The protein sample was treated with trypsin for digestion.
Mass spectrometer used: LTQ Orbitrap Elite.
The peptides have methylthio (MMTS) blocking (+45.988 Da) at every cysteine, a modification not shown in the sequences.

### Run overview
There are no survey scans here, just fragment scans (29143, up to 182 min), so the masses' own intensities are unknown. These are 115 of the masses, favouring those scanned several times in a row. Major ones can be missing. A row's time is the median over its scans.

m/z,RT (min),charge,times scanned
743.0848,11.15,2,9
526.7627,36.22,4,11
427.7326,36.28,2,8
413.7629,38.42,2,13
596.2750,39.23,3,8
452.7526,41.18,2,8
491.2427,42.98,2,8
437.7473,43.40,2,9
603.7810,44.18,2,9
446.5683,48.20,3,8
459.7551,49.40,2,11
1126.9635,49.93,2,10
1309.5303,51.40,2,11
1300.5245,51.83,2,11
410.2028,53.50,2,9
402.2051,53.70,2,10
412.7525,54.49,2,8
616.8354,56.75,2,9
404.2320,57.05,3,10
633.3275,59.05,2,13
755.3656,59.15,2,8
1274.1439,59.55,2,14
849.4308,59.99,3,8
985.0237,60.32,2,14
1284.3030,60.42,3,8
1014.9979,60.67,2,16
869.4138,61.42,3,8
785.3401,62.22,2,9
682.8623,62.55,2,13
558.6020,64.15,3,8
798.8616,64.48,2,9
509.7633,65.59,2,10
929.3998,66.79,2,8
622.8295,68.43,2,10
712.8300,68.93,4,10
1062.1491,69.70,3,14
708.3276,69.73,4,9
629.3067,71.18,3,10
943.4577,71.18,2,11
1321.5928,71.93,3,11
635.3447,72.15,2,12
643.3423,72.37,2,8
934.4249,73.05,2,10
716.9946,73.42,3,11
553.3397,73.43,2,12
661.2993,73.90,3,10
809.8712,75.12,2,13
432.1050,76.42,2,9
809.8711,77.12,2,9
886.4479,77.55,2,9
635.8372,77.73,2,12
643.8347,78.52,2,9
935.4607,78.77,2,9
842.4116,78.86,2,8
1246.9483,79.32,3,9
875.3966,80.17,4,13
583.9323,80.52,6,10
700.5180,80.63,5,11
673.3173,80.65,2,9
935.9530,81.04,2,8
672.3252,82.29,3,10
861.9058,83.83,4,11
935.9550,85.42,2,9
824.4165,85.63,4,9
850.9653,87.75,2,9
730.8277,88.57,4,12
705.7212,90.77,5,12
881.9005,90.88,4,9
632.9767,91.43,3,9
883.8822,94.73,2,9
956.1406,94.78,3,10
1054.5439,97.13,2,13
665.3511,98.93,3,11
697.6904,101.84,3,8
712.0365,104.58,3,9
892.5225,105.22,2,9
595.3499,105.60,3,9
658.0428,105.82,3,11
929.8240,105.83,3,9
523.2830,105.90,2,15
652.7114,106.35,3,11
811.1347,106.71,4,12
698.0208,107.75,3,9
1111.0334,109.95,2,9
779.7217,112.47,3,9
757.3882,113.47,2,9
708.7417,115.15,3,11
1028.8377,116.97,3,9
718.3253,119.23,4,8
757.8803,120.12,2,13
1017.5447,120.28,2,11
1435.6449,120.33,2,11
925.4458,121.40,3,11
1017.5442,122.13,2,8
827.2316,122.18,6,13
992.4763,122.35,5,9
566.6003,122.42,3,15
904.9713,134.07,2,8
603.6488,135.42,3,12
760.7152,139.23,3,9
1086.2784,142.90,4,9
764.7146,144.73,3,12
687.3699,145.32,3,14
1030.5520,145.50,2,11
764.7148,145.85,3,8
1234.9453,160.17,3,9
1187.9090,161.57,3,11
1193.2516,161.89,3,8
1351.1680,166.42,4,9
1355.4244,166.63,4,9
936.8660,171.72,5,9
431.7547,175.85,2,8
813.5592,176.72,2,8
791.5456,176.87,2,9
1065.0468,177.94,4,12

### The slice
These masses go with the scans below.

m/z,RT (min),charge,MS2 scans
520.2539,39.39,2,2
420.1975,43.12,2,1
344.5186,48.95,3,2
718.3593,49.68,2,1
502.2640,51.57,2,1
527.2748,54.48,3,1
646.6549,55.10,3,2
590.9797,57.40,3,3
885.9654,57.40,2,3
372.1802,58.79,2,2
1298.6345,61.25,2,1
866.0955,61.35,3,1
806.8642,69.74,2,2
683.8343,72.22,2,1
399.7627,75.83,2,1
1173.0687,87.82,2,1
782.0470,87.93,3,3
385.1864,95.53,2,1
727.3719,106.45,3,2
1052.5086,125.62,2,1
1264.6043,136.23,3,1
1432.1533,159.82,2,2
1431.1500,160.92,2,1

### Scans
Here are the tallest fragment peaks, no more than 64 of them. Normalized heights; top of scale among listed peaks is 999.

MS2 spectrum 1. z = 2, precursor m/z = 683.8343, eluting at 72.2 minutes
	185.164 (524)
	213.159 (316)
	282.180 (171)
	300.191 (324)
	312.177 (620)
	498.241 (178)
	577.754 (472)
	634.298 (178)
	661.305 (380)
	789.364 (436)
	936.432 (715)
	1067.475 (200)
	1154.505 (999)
Labelled peaks: a2 (185.16), b2 (213.16), b3-H2O (282.18), b3 (300.19), y2 (312.18), y4 (498.24), y9^2 (577.75), y10^2 (634.30), y5 (661.31), y6 (789.36), y7 (936.43), y8 (1067.48), y9 (1154.51)
Candidate: VLSMFQYADHR
P(correct): 0.99

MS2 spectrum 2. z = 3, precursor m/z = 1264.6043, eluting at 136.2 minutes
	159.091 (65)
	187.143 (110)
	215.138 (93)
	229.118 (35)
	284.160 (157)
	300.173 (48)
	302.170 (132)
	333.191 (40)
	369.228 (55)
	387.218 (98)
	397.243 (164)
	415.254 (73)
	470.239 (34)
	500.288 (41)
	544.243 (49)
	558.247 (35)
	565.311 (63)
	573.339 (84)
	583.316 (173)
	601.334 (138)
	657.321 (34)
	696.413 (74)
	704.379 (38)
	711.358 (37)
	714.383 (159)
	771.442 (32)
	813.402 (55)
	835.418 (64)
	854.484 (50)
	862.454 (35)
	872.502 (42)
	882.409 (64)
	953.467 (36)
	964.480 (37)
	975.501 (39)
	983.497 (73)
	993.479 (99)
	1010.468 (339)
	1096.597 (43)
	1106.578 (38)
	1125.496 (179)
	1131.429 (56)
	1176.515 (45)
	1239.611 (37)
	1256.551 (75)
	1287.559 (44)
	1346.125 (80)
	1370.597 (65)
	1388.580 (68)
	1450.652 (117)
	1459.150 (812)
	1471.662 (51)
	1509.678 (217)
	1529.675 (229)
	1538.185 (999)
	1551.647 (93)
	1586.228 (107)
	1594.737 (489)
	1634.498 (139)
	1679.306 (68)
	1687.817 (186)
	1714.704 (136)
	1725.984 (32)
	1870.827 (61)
Labelled peaks: imm(W) (159.09), a2 (187.14), b2 (215.14), b3-H2O (284.16), b3 (302.17), y2 (333.19), b4-H2O (397.24), b4 (415.25), int(LSLW) (500.29), a5 (573.34), b5-H2O (583.32), b5 (601.33), b6-H2O (696.41), b7 (771.44), b8-H2O (854.48), y7 (882.41), y26-H2O^2 (1450.65), y28-H2O^2 (1529.68), y29-H2O^2 (1586.23)
Candidate: TLSLWLGTPEGGILHMPTYSYTNM[Oxidation]NGGGNTNYWK isolated at M+2
P(correct): 0.50
Also possible: TLSLWLGTPEGGILHM[Oxidation]PTYSYTNMNGGGNTNYWK isolated at M+2, 0.25; TLSLWLGTPEGGILHM[Oxidation]PTYSYTNMN[Deamidated]GGGNTNYWK isolated at M+1, 0.05

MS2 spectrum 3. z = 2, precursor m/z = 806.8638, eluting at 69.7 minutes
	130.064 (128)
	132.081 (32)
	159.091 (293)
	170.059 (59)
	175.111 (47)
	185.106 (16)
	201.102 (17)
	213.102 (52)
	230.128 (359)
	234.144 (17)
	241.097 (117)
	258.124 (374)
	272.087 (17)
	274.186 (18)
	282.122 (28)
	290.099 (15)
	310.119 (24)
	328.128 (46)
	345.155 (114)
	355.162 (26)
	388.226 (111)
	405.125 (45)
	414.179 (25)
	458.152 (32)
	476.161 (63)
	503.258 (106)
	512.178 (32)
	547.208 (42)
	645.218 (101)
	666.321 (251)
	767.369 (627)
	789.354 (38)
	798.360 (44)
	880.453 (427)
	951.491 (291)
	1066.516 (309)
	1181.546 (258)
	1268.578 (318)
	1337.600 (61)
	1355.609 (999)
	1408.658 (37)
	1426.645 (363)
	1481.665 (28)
Labelled peaks: imm(W) (159.09), a2 (230.13), b2 (258.12), int(SSD-H2O) (272.09), y2 (274.19), int(SSD) (290.10), b3 (345.16), y3 (388.23), int(SSDD) (405.13), b4-H2O (414.18), y4 (503.26), y5 (666.32), y6 (767.37), parent-NH3^2 (798.36), y7 (880.45), y8 (951.49), y9 (1066.52), y10 (1181.55), y11 (1268.58), y12-H2O (1337.60), y12 (1355.61), y13 (1426.65)
Candidate: WASSDDALTYDNVR
P(correct): 0.99

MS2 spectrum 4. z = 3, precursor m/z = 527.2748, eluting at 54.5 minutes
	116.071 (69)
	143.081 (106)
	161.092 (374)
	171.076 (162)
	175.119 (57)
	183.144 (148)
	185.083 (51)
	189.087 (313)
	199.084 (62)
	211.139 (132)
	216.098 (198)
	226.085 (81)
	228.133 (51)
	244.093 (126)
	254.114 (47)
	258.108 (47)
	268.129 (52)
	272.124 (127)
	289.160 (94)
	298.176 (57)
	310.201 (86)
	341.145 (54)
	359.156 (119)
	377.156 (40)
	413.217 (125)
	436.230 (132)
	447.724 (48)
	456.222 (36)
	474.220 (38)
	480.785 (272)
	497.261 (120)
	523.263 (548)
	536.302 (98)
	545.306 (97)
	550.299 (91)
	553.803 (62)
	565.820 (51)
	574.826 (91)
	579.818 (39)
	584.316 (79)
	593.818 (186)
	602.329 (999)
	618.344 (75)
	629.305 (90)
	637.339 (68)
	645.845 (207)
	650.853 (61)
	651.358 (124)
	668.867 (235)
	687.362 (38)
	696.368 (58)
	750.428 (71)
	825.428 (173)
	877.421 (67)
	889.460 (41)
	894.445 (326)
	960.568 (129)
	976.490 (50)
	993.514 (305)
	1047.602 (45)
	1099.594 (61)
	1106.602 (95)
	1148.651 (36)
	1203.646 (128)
Labelled peaks: a2 (161.09), b2-H2O (171.08), b2 (189.09), b3-H2O (258.11), b4-H2O (359.16), b5 (474.22), y8^2 (497.26), y9^2 (553.80), y10-NH3^2 (593.82), y10^2 (602.33), y12-H2O^2 (687.36), y12^2 (696.37), y8-NH3 (976.49), y8 (993.51), y9 (1106.60), y10 (1203.65)
Candidate: TSSTPLMQKSKEDK
P(correct): 0.85

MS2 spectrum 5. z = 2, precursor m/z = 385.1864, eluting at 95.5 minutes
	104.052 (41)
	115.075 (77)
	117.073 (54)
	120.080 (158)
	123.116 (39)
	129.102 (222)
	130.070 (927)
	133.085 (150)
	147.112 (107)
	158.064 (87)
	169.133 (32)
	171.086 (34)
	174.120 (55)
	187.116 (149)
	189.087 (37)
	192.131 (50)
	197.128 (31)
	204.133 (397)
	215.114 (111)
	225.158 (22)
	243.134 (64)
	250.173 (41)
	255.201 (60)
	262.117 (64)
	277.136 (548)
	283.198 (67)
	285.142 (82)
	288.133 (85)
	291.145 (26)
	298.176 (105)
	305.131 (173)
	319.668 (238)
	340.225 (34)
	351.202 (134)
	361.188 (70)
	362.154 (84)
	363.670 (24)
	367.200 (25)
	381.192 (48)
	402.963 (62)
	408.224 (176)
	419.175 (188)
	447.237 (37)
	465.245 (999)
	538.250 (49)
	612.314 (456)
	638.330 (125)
Labelled peaks: imm(M) (104.05), imm(F) (120.08), y1-H2O (129.10), a1 (130.07), y1 (147.11), b1 (158.06), y2 (204.13), int(FGG) (262.12), a2 (277.14), b2 (305.13), y3 (351.20), b3 (362.15), y4 (408.22), b4 (419.18), y5 (465.25), y6 (612.31)
Candidate: [Delta:H(2)C(2)]-MFGGFGK
P(correct): 0.85

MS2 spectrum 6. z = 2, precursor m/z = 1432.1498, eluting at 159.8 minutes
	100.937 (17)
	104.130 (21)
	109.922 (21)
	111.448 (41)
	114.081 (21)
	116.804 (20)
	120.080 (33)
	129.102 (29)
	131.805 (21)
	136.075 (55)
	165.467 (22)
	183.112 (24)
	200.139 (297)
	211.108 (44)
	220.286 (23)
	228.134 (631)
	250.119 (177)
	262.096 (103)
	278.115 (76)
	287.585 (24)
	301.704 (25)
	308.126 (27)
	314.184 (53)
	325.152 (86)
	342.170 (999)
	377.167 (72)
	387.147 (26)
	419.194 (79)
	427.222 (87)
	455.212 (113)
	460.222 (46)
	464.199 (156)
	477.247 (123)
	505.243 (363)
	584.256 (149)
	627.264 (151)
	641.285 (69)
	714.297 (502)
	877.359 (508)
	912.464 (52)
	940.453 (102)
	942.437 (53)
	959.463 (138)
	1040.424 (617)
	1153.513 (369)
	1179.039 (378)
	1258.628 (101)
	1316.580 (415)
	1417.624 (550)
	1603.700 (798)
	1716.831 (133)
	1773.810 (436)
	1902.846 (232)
Labelled peaks: y1-H2O (129.10), imm(Y) (136.08), a2 (200.14), b2-NH3 (211.11), b2 (228.13), int(NY-CO) (250.12), int(NY) (278.12), a3 (314.18), b3-NH3 (325.15), y3 (377.17), int(PEDI) (455.21), y4 (464.20), a4 (477.25), b4 (505.24), int(PEDIE) (584.26), y5 (627.26), int(PEDIEG) (641.29), y6 (714.30), y7 (877.36), b8-NH3 (942.44), b8 (959.46), y8 (1040.42), y9 (1153.51), y19^2 (1179.04), y10 (1316.58), y11 (1417.62), y12 (1603.70), y14 (1773.81), y15 (1902.85)
Candidate: NINYPEDIEGLWTYLYYSYSDDK isolated at M+2
P(correct): 0.99

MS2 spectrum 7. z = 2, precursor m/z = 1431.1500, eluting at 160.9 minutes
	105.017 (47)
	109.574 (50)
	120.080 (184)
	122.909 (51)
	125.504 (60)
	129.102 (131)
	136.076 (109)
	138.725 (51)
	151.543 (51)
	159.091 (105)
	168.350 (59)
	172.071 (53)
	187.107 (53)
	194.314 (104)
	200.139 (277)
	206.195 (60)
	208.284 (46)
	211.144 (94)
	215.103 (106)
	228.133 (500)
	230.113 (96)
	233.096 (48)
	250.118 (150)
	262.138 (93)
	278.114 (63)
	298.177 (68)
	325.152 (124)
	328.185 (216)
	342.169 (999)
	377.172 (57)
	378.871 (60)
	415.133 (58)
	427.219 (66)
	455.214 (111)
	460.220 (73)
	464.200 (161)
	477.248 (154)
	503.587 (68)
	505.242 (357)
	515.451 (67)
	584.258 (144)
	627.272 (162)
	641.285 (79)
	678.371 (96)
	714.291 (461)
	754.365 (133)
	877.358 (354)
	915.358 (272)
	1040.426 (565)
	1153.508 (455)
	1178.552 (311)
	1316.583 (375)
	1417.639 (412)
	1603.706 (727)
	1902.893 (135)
Labelled peaks: y1-H2O (129.10), imm(Y) (136.08), imm(W) (159.09), a2 (200.14), b2 (228.13), int(NY-CO) (250.12), y2 (262.14), int(NY) (278.11), b3-NH3 (325.15), y3 (377.17), int(PEDI) (455.21), y4 (464.20), a4 (477.25), b4 (505.24), int(PEDIE) (584.26), y5 (627.27), y6 (714.29), y7 (877.36), y8 (1040.43), y9 (1153.51), y10 (1316.58), y11 (1417.64), y12 (1603.71)
Candidate: NINYPEDIEGLWTYLYYSYSDDK
P(correct): 0.99

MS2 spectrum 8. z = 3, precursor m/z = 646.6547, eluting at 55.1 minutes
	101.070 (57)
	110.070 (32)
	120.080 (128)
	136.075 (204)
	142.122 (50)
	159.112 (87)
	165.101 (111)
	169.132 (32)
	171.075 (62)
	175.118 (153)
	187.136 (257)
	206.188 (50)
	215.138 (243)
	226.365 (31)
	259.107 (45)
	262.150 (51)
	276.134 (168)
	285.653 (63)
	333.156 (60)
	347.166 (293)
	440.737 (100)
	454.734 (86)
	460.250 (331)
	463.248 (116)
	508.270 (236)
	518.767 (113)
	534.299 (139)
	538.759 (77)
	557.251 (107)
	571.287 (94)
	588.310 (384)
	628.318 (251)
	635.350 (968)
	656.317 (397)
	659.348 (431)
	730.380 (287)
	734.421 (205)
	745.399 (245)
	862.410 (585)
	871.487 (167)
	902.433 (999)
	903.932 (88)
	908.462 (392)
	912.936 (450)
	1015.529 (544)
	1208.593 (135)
Labelled peaks: imm(Q) (101.07), imm(Y) (136.08), y1 (175.12), b2 (215.14), y5-H2O^2 (285.65), y3 (347.17), b7^2 (454.73), y4 (460.25), b8^2 (518.77), b4 (534.30), b9-NH3^2 (538.76), y5-NH3 (571.29), y5 (588.31), y6 (659.35), y7 (730.38), b6 (745.40), y15^2 (862.41), y9 (902.43), y16-H2O^2 (903.93), b7 (908.46), y16^2 (912.94)
Candidate: LTYRPNYQGDAAQIGDR
P(correct): 0.99

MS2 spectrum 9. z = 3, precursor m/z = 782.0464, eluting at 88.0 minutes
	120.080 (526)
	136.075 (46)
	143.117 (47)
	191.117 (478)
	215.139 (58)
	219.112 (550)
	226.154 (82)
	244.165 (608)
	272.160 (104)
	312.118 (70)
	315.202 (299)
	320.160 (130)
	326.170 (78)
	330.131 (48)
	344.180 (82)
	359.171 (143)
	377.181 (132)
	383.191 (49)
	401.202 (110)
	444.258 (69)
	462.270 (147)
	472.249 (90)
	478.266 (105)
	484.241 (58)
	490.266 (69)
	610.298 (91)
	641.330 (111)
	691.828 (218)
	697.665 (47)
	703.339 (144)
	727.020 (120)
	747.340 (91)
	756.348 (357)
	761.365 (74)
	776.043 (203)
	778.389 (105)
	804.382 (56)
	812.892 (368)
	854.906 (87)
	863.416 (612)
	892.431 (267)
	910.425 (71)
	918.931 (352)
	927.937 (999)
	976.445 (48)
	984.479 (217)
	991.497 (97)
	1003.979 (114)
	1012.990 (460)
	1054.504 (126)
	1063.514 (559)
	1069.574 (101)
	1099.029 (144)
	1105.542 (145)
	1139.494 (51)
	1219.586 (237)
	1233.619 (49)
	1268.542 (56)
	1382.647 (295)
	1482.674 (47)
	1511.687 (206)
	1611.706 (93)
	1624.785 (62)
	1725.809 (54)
Labelled peaks: imm(F) (120.08), imm(Y) (136.08), a2 (191.12), int(TL) (215.14), b2 (219.11), y2-H2O (226.15), y2 (244.17), int(TGI) (272.16), y3 (315.20), b3 (320.16), int(IET-H2O) (326.17), int(IET) (344.18), b4-H2O (359.17), b4 (377.18), int(TGIE) (401.20), a5 (462.27), y4 (478.27), b5 (490.27), y10^2 (610.30), y5 (641.33), y11^2 (691.83), y12-H2O^2 (747.34), y12^2 (756.35), y6-NH3 (761.37), parent-H2O^3 (776.04), y6 (778.39), y13-NH3^2 (804.38), y13^2 (812.89), y14-NH3^2 (854.91), y14^2 (863.42), y7 (892.43), y15-H2O^2 (918.93), y15^2 (927.94), y16^2 (984.48), y8 (991.50), y17-H2O^2 (1003.98), y17^2 (1012.99), y18-H2O^2 (1054.50), y18^2 (1063.51), y19^2 (1099.03), y9 (1105.54), y10 (1219.59), y11 (1382.65), y12 (1511.69), y13 (1624.79), y14 (1725.81)
Candidate: FATGIETLEYNNVNHYYAPK
P(correct): 0.99

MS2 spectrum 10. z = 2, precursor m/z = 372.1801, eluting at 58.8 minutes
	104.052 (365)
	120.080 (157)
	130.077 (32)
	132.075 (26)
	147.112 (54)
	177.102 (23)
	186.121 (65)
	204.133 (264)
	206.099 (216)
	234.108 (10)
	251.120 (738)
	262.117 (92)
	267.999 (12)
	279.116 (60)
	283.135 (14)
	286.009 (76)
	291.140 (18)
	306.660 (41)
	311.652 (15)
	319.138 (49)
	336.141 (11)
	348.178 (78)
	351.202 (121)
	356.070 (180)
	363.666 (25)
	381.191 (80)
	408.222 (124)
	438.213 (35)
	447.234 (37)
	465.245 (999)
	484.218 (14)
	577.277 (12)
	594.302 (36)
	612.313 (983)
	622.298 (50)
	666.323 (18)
Relative to scan 5, this peptide measures about 26.01 Da lighter. The peaks in common include that scan's y1, y2, y3, y4, y5 and y6. Moved by the same mass: that scan's b2 to 279.12, b3 to 336.14.
Labelled peaks: imm(M) (104.05), imm(F) (120.08), y1 (147.11), y2-H2O (186.12), y2 (204.13), a2 (251.12), int(FGG) (262.12), b2 (279.12), y6^2 (306.66), int(GGFG) (319.14), b3 (336.14), y3 (351.20), parent-NH3^2 (363.67), y4 (408.22), y5 (465.25), y6 (612.31)
Candidate: MFGGFGK
P(correct): 0.99

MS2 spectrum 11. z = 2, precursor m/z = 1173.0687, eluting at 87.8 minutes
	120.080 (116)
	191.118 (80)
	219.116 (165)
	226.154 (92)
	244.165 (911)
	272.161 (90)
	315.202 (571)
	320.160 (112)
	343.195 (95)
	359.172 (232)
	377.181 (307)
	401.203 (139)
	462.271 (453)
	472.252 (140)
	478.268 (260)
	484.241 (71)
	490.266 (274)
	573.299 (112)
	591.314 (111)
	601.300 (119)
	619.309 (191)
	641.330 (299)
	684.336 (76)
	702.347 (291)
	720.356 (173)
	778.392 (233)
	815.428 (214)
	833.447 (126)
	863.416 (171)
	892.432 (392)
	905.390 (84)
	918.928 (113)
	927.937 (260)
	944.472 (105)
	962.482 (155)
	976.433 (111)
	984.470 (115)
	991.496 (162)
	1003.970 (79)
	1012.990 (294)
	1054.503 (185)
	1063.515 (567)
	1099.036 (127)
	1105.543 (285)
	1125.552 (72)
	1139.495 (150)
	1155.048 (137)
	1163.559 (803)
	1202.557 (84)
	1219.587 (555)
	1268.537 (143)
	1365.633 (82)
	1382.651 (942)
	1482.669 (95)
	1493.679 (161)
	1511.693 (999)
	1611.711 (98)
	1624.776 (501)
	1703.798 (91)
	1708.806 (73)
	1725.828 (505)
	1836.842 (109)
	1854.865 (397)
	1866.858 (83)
Labelled peaks: imm(F) (120.08), a2 (191.12), b2 (219.12), y2-H2O (226.15), y2 (244.17), int(TGI) (272.16), y3 (315.20), b3 (320.16), int(ATGI) (343.20), b4-H2O (359.17), b4 (377.18), int(TGIE) (401.20), a5 (462.27), b5-H2O (472.25), y4 (478.27), b5 (490.27), a6 (591.31), b6-H2O (601.30), b6 (619.31), y5 (641.33), b7-H2O (702.35), b7 (720.36), y6 (778.39), b8-H2O (815.43), b8 (833.45), y14^2 (863.42), y7 (892.43), y15-H2O^2 (918.93), y15^2 (927.94), b9-H2O (944.47), b9 (962.48), y16^2 (984.47), y8 (991.50), y17^2 (1012.99), y18-H2O^2 (1054.50), y18^2 (1063.52), y19^2 (1099.04), y9 (1105.54), b10 (1125.55), parent-H2O^2 (1163.56), y10-NH3 (1202.56), y10 (1219.59), y11-NH3 (1365.63), y11 (1382.65), y12-H2O (1493.68), y12 (1511.69), y13 (1624.78), b15 (1703.80), y14-NH3 (1708.81), y14 (1725.83), y15-H2O (1836.84), y15 (1854.87), b16 (1866.86)
Candidate: FATGIETLEYNNVNHYYAPK isolated at M+1
P(correct): 0.99

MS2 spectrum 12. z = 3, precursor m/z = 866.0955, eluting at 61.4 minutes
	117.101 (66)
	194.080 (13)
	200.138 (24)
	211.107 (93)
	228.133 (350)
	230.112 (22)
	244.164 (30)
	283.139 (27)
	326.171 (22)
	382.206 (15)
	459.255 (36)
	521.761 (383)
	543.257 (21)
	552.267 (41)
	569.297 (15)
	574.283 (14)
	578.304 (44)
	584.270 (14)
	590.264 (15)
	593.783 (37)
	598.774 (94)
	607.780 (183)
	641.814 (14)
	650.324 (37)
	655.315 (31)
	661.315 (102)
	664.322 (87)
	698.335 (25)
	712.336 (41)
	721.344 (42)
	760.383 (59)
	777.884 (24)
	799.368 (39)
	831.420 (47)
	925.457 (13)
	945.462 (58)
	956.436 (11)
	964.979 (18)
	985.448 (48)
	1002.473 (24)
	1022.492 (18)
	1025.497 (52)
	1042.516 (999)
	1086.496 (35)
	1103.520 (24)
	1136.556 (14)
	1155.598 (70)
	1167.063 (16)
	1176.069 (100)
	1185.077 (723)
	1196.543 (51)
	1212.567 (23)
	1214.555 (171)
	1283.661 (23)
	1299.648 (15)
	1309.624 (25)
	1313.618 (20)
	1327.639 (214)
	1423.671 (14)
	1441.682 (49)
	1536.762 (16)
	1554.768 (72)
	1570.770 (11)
Labelled peaks: a2 (200.14), b2-NH3 (211.11), b2 (228.13), int(TQ) (230.11), y2 (244.16), int(PNA) (283.14), int(PEV) (326.17), int(PNAV) (382.21), y4 (459.26), y10^2 (521.76), y11-H2O^2 (569.30), y5 (574.28), y11^2 (578.30), int(PNAVSD) (584.27), y6 (661.32), int(PEVDKE) (698.34), b13-H2O^2 (712.34), b13^2 (721.34), y7 (760.38), b14^2 (777.88), y8 (831.42), b8 (925.46), y9 (945.46), y18^2 (964.98), y19^2 (1022.49), y10-NH3 (1025.50), y10 (1042.52), y21^2 (1136.56), y11 (1155.60), y22-H2O^2 (1176.07), y22^2 (1185.08), b11 (1212.57), y12 (1283.66), b12 (1313.62), b13-H2O (1423.67), b13 (1441.68), b14-H2O (1536.76), b14 (1554.77), y15 (1570.77)
Candidate: VQPEVDKETGETQIPNAVSDNTPK
P(correct): 0.99

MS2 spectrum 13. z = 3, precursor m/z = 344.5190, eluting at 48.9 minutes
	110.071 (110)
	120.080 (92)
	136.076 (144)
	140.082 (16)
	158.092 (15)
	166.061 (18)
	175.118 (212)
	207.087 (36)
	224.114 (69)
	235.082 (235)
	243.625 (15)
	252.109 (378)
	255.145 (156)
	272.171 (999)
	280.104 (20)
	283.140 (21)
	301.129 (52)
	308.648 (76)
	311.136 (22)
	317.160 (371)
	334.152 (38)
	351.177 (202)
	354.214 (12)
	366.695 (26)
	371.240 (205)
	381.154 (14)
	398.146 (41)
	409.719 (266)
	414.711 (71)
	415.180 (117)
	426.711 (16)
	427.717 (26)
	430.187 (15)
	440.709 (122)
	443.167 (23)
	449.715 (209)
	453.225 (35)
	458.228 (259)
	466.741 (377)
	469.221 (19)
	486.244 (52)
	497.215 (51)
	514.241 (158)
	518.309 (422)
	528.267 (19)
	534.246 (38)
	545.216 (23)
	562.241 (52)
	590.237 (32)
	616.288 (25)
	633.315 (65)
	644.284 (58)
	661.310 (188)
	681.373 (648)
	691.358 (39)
Labelled peaks: imm(H) (110.07), imm(F) (120.08), imm(Y) (136.08), y1-NH3 (158.09), y1 (175.12), int(NH-CO) (224.11), int(NH) (252.11), y2-NH3 (255.15), y2 (272.17), int(HY) (301.13), b3-NH3 (334.15), b3 (351.18), y3-NH3 (354.21), y3 (371.24), y6^2 (409.72), y7-NH3^2 (458.23), y7^2 (466.74), a4 (486.24), b4-NH3 (497.22), b4 (514.24), y4 (518.31), int(NHYF) (562.24), a5 (633.32), b5-NH3 (644.28), b5 (661.31), y5 (681.37)
Candidate: VNHYFVPR
P(correct): 0.99

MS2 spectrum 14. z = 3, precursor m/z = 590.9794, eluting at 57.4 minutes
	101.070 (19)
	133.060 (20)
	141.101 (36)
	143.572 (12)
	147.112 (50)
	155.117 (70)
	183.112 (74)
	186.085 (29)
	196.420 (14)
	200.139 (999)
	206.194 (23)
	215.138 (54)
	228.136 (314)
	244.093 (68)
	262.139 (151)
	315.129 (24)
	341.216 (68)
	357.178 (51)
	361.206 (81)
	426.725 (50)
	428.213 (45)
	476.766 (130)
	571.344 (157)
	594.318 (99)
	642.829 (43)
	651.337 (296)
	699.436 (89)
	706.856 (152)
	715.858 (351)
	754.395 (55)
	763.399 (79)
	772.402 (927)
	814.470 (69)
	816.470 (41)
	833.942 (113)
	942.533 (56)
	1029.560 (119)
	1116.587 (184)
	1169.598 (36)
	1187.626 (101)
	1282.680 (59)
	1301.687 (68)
Labelled peaks: none
Candidate: none found

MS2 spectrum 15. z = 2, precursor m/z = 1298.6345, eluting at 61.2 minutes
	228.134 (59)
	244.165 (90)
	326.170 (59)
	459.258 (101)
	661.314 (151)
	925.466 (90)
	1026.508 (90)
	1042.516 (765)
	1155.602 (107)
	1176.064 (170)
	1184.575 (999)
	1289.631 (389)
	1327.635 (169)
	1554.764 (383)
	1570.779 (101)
The same neutral mass as scan 12, in a different charge state and at about the same time. Recurring here: scan 12's b8, b14, y2, y4, y6, y10, y11 and y15.
Labelled peaks: b2 (228.13), y2 (244.17), int(PEV) (326.17), y4 (459.26), y6 (661.31), b8 (925.47), b9 (1026.51), y10 (1042.52), y11 (1155.60), y22-H2O^2 (1176.06), parent-H2O^2 (1289.63), b14 (1554.76), y15 (1570.78)
Candidate: VQPEVDKETGETQIPNAVSDNTPK
P(correct): 0.90

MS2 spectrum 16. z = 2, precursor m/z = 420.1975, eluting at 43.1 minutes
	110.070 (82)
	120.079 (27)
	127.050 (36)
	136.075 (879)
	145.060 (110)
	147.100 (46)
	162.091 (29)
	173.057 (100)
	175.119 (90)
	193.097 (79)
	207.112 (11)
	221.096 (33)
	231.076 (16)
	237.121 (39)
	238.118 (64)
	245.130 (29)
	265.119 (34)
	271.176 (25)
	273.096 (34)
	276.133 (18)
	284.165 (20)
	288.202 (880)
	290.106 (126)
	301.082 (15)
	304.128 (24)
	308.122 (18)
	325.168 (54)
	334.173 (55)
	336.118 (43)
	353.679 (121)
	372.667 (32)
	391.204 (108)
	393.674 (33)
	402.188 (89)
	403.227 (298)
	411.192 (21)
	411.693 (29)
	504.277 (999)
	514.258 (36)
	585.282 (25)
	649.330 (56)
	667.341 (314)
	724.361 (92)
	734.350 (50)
Labelled peaks: imm(Y) (136.08), a2 (145.06), b2 (173.06), y1 (175.12), int(YT-CO) (237.12), int(YT) (265.12), y2-NH3 (271.18), y2 (288.20), a3 (308.12), y5-H2O^2 (325.17), y5^2 (334.17), b3 (336.12), y6-H2O^2 (353.68), y3 (403.23), parent-H2O^2 (411.19), y4 (504.28), y5-H2O (649.33), y5 (667.34), y6 (724.36)
Candidate: DGYTDIR
P(correct): 0.85
Also possible: DGYTDLR, 0.15
The sequence fits with Ile and with Leu.

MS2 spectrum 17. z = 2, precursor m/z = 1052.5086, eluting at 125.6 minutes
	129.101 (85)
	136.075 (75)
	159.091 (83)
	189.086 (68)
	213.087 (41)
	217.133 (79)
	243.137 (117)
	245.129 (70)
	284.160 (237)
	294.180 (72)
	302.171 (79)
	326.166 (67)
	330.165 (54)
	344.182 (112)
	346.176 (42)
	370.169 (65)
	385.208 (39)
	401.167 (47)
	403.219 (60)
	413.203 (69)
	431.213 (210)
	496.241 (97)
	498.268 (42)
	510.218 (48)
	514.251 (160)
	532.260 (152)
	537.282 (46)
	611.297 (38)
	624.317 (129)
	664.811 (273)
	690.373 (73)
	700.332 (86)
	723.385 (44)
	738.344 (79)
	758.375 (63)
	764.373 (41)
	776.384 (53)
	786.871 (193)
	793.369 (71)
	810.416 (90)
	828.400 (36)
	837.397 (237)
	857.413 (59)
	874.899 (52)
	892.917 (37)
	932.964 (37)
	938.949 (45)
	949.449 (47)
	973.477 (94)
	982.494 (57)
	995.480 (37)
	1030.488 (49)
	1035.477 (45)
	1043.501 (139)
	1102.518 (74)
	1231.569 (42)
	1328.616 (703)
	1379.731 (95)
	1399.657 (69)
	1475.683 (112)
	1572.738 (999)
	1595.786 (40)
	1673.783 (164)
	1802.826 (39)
Labelled peaks: y1-H2O (129.10), imm(Y) (136.08), imm(W) (159.09), b2 (189.09), int(PF-CO) (217.13), int(PF) (245.13), b3-H2O (284.16), y2 (294.18), b3 (302.17), int(SLE) (330.17), int(LET) (344.18), int(TPF) (346.18), a4 (403.22), b4-H2O (413.20), b4 (431.21), b5-H2O (514.25), b5 (532.26), y4 (537.28), b6-H2O (611.30), y5 (624.32), y11^2 (664.81), y6 (723.39), y12^2 (738.34), b7-H2O (758.38), b7 (776.38), y13^2 (786.87), y7 (810.42), y14^2 (837.40), y15-H2O^2 (892.92), y16-H2O^2 (949.45), y8 (973.48), parent-H2O^2 (1043.50), y9 (1102.52), y10 (1231.57), y11 (1328.62), y12 (1475.68), y13 (1572.74), y14 (1673.78), y15 (1802.83)
Candidate: TSLETPFPEEYSVSGWFK
P(correct): 0.90

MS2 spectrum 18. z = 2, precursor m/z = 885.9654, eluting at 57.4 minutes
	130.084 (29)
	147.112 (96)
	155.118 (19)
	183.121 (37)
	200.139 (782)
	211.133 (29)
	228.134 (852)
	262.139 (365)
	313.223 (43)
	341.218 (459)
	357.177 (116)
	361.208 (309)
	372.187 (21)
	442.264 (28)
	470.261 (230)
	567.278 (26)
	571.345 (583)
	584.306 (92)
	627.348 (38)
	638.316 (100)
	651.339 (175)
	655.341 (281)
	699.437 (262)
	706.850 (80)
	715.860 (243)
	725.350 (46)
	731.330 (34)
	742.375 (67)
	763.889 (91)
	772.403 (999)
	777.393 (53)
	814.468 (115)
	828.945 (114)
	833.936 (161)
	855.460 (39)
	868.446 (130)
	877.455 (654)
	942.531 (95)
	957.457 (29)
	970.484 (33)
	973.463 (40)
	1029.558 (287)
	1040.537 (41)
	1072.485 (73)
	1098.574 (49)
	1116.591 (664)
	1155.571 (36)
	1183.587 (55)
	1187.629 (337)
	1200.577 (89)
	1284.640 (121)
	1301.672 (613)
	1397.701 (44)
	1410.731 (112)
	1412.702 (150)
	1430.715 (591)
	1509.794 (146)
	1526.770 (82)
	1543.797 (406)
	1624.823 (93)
Labelled peaks: none
Candidate: unidentified

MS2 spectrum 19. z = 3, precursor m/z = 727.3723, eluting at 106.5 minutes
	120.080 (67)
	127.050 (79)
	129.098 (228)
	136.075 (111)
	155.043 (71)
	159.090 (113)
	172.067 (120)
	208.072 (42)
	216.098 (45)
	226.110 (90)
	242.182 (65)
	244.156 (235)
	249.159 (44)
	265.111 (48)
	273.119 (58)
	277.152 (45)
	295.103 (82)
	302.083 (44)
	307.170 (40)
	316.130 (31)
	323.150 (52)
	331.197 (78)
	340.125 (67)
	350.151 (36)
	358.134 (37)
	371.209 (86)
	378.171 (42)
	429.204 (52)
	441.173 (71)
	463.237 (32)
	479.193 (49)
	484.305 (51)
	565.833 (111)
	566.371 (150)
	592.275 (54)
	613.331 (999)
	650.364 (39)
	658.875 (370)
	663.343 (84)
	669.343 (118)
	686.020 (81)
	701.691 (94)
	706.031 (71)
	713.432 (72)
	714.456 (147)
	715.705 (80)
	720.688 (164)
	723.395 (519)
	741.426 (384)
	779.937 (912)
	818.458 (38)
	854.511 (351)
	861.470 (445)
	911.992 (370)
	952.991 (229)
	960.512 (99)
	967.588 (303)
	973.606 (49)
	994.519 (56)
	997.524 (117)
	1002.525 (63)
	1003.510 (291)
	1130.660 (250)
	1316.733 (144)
Labelled peaks: none
Candidate: none found

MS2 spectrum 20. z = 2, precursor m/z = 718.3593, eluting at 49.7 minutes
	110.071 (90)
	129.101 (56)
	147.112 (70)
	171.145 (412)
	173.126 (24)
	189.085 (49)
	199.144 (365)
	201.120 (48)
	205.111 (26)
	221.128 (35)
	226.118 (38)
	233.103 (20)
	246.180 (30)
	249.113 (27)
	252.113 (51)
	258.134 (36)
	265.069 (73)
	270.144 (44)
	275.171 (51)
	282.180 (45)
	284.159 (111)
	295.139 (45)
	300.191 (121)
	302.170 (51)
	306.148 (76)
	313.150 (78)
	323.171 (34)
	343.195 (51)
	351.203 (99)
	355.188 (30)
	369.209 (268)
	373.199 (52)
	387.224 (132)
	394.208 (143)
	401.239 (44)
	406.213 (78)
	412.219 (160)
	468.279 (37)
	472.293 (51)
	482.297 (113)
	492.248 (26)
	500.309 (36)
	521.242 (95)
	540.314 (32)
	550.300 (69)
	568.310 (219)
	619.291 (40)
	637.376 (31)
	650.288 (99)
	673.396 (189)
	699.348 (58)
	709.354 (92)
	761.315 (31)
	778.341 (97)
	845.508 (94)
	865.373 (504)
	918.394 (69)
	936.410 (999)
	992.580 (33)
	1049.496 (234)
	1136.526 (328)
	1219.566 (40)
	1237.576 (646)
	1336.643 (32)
Labelled peaks: y1-H2O (129.10), y1 (147.11), int(TS) (189.09), b2 (199.14), y2 (275.17), b3-H2O (282.18), int(TSI-H2O) (284.16), b3 (300.19), int(TSI) (302.17), b4 (387.22), int(VTSI) (401.24), y3 (406.21), b5-H2O (482.30), b5 (500.31), y4 (521.24), y11^2 (619.29), y5 (650.29), parent-H2O^2 (709.35), y6-NH3 (761.32), y6 (778.34), y7 (865.37), y8-H2O (918.39), y8 (936.41), y9 (1049.50), y10 (1136.53), y11-H2O (1219.57), y11 (1237.58), y12 (1336.64)
Candidate: VVTSIASQEDMQK
P(correct): 0.99

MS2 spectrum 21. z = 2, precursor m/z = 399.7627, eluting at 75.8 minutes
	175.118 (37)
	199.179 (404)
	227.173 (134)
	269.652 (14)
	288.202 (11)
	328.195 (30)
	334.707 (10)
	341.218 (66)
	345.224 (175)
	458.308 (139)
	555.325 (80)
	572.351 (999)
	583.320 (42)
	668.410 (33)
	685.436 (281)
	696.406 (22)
Labelled peaks: y1 (175.12), a2 (199.18), b2 (227.17), y2 (288.20), y3-NH3 (328.20), y6-NH3^2 (334.71), b3 (341.22), y3 (345.22), y4 (458.31), y5-NH3 (555.33), y5 (572.35), y6-NH3 (668.41), y6 (685.44)
Candidate: LLNIGLR
P(correct): 0.99

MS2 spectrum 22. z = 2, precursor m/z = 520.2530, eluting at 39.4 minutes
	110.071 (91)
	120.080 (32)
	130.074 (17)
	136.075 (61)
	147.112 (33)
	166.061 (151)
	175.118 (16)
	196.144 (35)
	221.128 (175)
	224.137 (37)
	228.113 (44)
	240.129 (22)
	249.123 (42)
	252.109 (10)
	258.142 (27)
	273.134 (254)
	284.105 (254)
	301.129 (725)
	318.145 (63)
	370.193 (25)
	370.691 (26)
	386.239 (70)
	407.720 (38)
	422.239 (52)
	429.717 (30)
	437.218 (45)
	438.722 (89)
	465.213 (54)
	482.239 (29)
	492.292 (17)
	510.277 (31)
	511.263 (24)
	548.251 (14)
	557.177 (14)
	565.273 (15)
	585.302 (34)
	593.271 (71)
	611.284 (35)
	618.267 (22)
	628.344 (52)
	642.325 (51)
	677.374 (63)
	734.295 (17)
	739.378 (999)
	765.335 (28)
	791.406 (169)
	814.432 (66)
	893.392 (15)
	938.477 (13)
Labelled peaks: imm(H) (110.07), imm(F) (120.08), imm(Y) (136.08), y1 (147.11), y2-NH3 (258.14), a2 (273.13), b2 (301.13), int(PGY) (318.15), y6^2 (370.19), y3 (422.24), y7^2 (438.72), int(PGYF) (465.21), y4 (585.30), int(PGYFQ) (593.27), b5 (618.27), y5 (642.33), y6 (739.38), b6 (765.34), b7 (893.39)
Candidate: YHPGYFQK
P(correct): 0.99

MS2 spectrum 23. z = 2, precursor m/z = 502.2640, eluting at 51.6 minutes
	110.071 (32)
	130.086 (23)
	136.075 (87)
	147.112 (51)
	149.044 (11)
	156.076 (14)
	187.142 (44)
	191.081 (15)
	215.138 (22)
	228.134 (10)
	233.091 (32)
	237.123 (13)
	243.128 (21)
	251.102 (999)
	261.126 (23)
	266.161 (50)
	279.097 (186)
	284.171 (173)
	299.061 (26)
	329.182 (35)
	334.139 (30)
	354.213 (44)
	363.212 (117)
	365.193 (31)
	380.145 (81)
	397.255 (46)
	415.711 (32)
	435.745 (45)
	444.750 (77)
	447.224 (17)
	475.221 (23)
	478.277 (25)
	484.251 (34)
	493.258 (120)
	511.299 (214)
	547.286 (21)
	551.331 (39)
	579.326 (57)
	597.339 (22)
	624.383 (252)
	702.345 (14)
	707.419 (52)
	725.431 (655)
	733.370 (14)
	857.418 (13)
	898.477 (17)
Labelled peaks: imm(H) (110.07), y1-NH3 (130.09), imm(Y) (136.08), y1 (147.11), int(TI-CO) (187.14), int(TI) (215.14), int(IN) (228.13), a2 (251.10), y2-H2O (266.16), b2 (279.10), y2 (284.17), int(TIN) (329.18), y6-H2O^2 (354.21), int(NLH) (365.19), b3 (380.15), y3 (397.26), y7-H2O^2 (435.75), y7^2 (444.75), b4-H2O (475.22), int(INLH) (478.28), parent-H2O^2 (493.26), y4 (511.30), y5 (624.38), b6-H2O (702.35), y6-H2O (707.42), y6 (725.43), b7 (857.42)
Candidate: DYTINLHK
P(correct): 0.99

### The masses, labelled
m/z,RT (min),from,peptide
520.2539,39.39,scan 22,YHPGYFQK
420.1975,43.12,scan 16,DGYTDIR
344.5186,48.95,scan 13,VNHYFVPR
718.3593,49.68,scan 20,VVTSIASQEDMQK
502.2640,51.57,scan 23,DYTINLHK
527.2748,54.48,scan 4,TSSTPLMQKSKEDK
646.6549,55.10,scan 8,LTYRPNYQGDAAQIGDR
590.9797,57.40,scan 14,unknown
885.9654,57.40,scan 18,unknown
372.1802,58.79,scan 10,MFGGFGK
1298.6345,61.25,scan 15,VQPEVDKETGETQIPNAVSDNTPK
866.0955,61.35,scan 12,VQPEVDKETGETQIPNAVSDNTPK
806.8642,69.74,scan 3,WASSDDALTYDNVR
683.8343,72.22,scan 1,VLSMFQYADHR
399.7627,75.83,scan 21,LLNIGLR
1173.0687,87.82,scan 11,FATGIETLEYNNVNHYYAPK isolated at M+1
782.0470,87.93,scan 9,FATGIETLEYNNVNHYYAPK
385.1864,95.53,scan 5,[Delta:H(2)C(2)]-MFGGFGK
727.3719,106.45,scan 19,unknown
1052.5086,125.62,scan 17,TSLETPFPEEYSVSGWFK
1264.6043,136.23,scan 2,TLSLWLGTPEGGILHMPTYSYTNM[Oxidation]NGGGNTNYWK isolated at M+2 (modification uncertain)
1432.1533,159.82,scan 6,NINYPEDIEGLWTYLYYSYSDDK isolated at M+2
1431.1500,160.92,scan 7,NINYPEDIEGLWTYLYYSYSDDK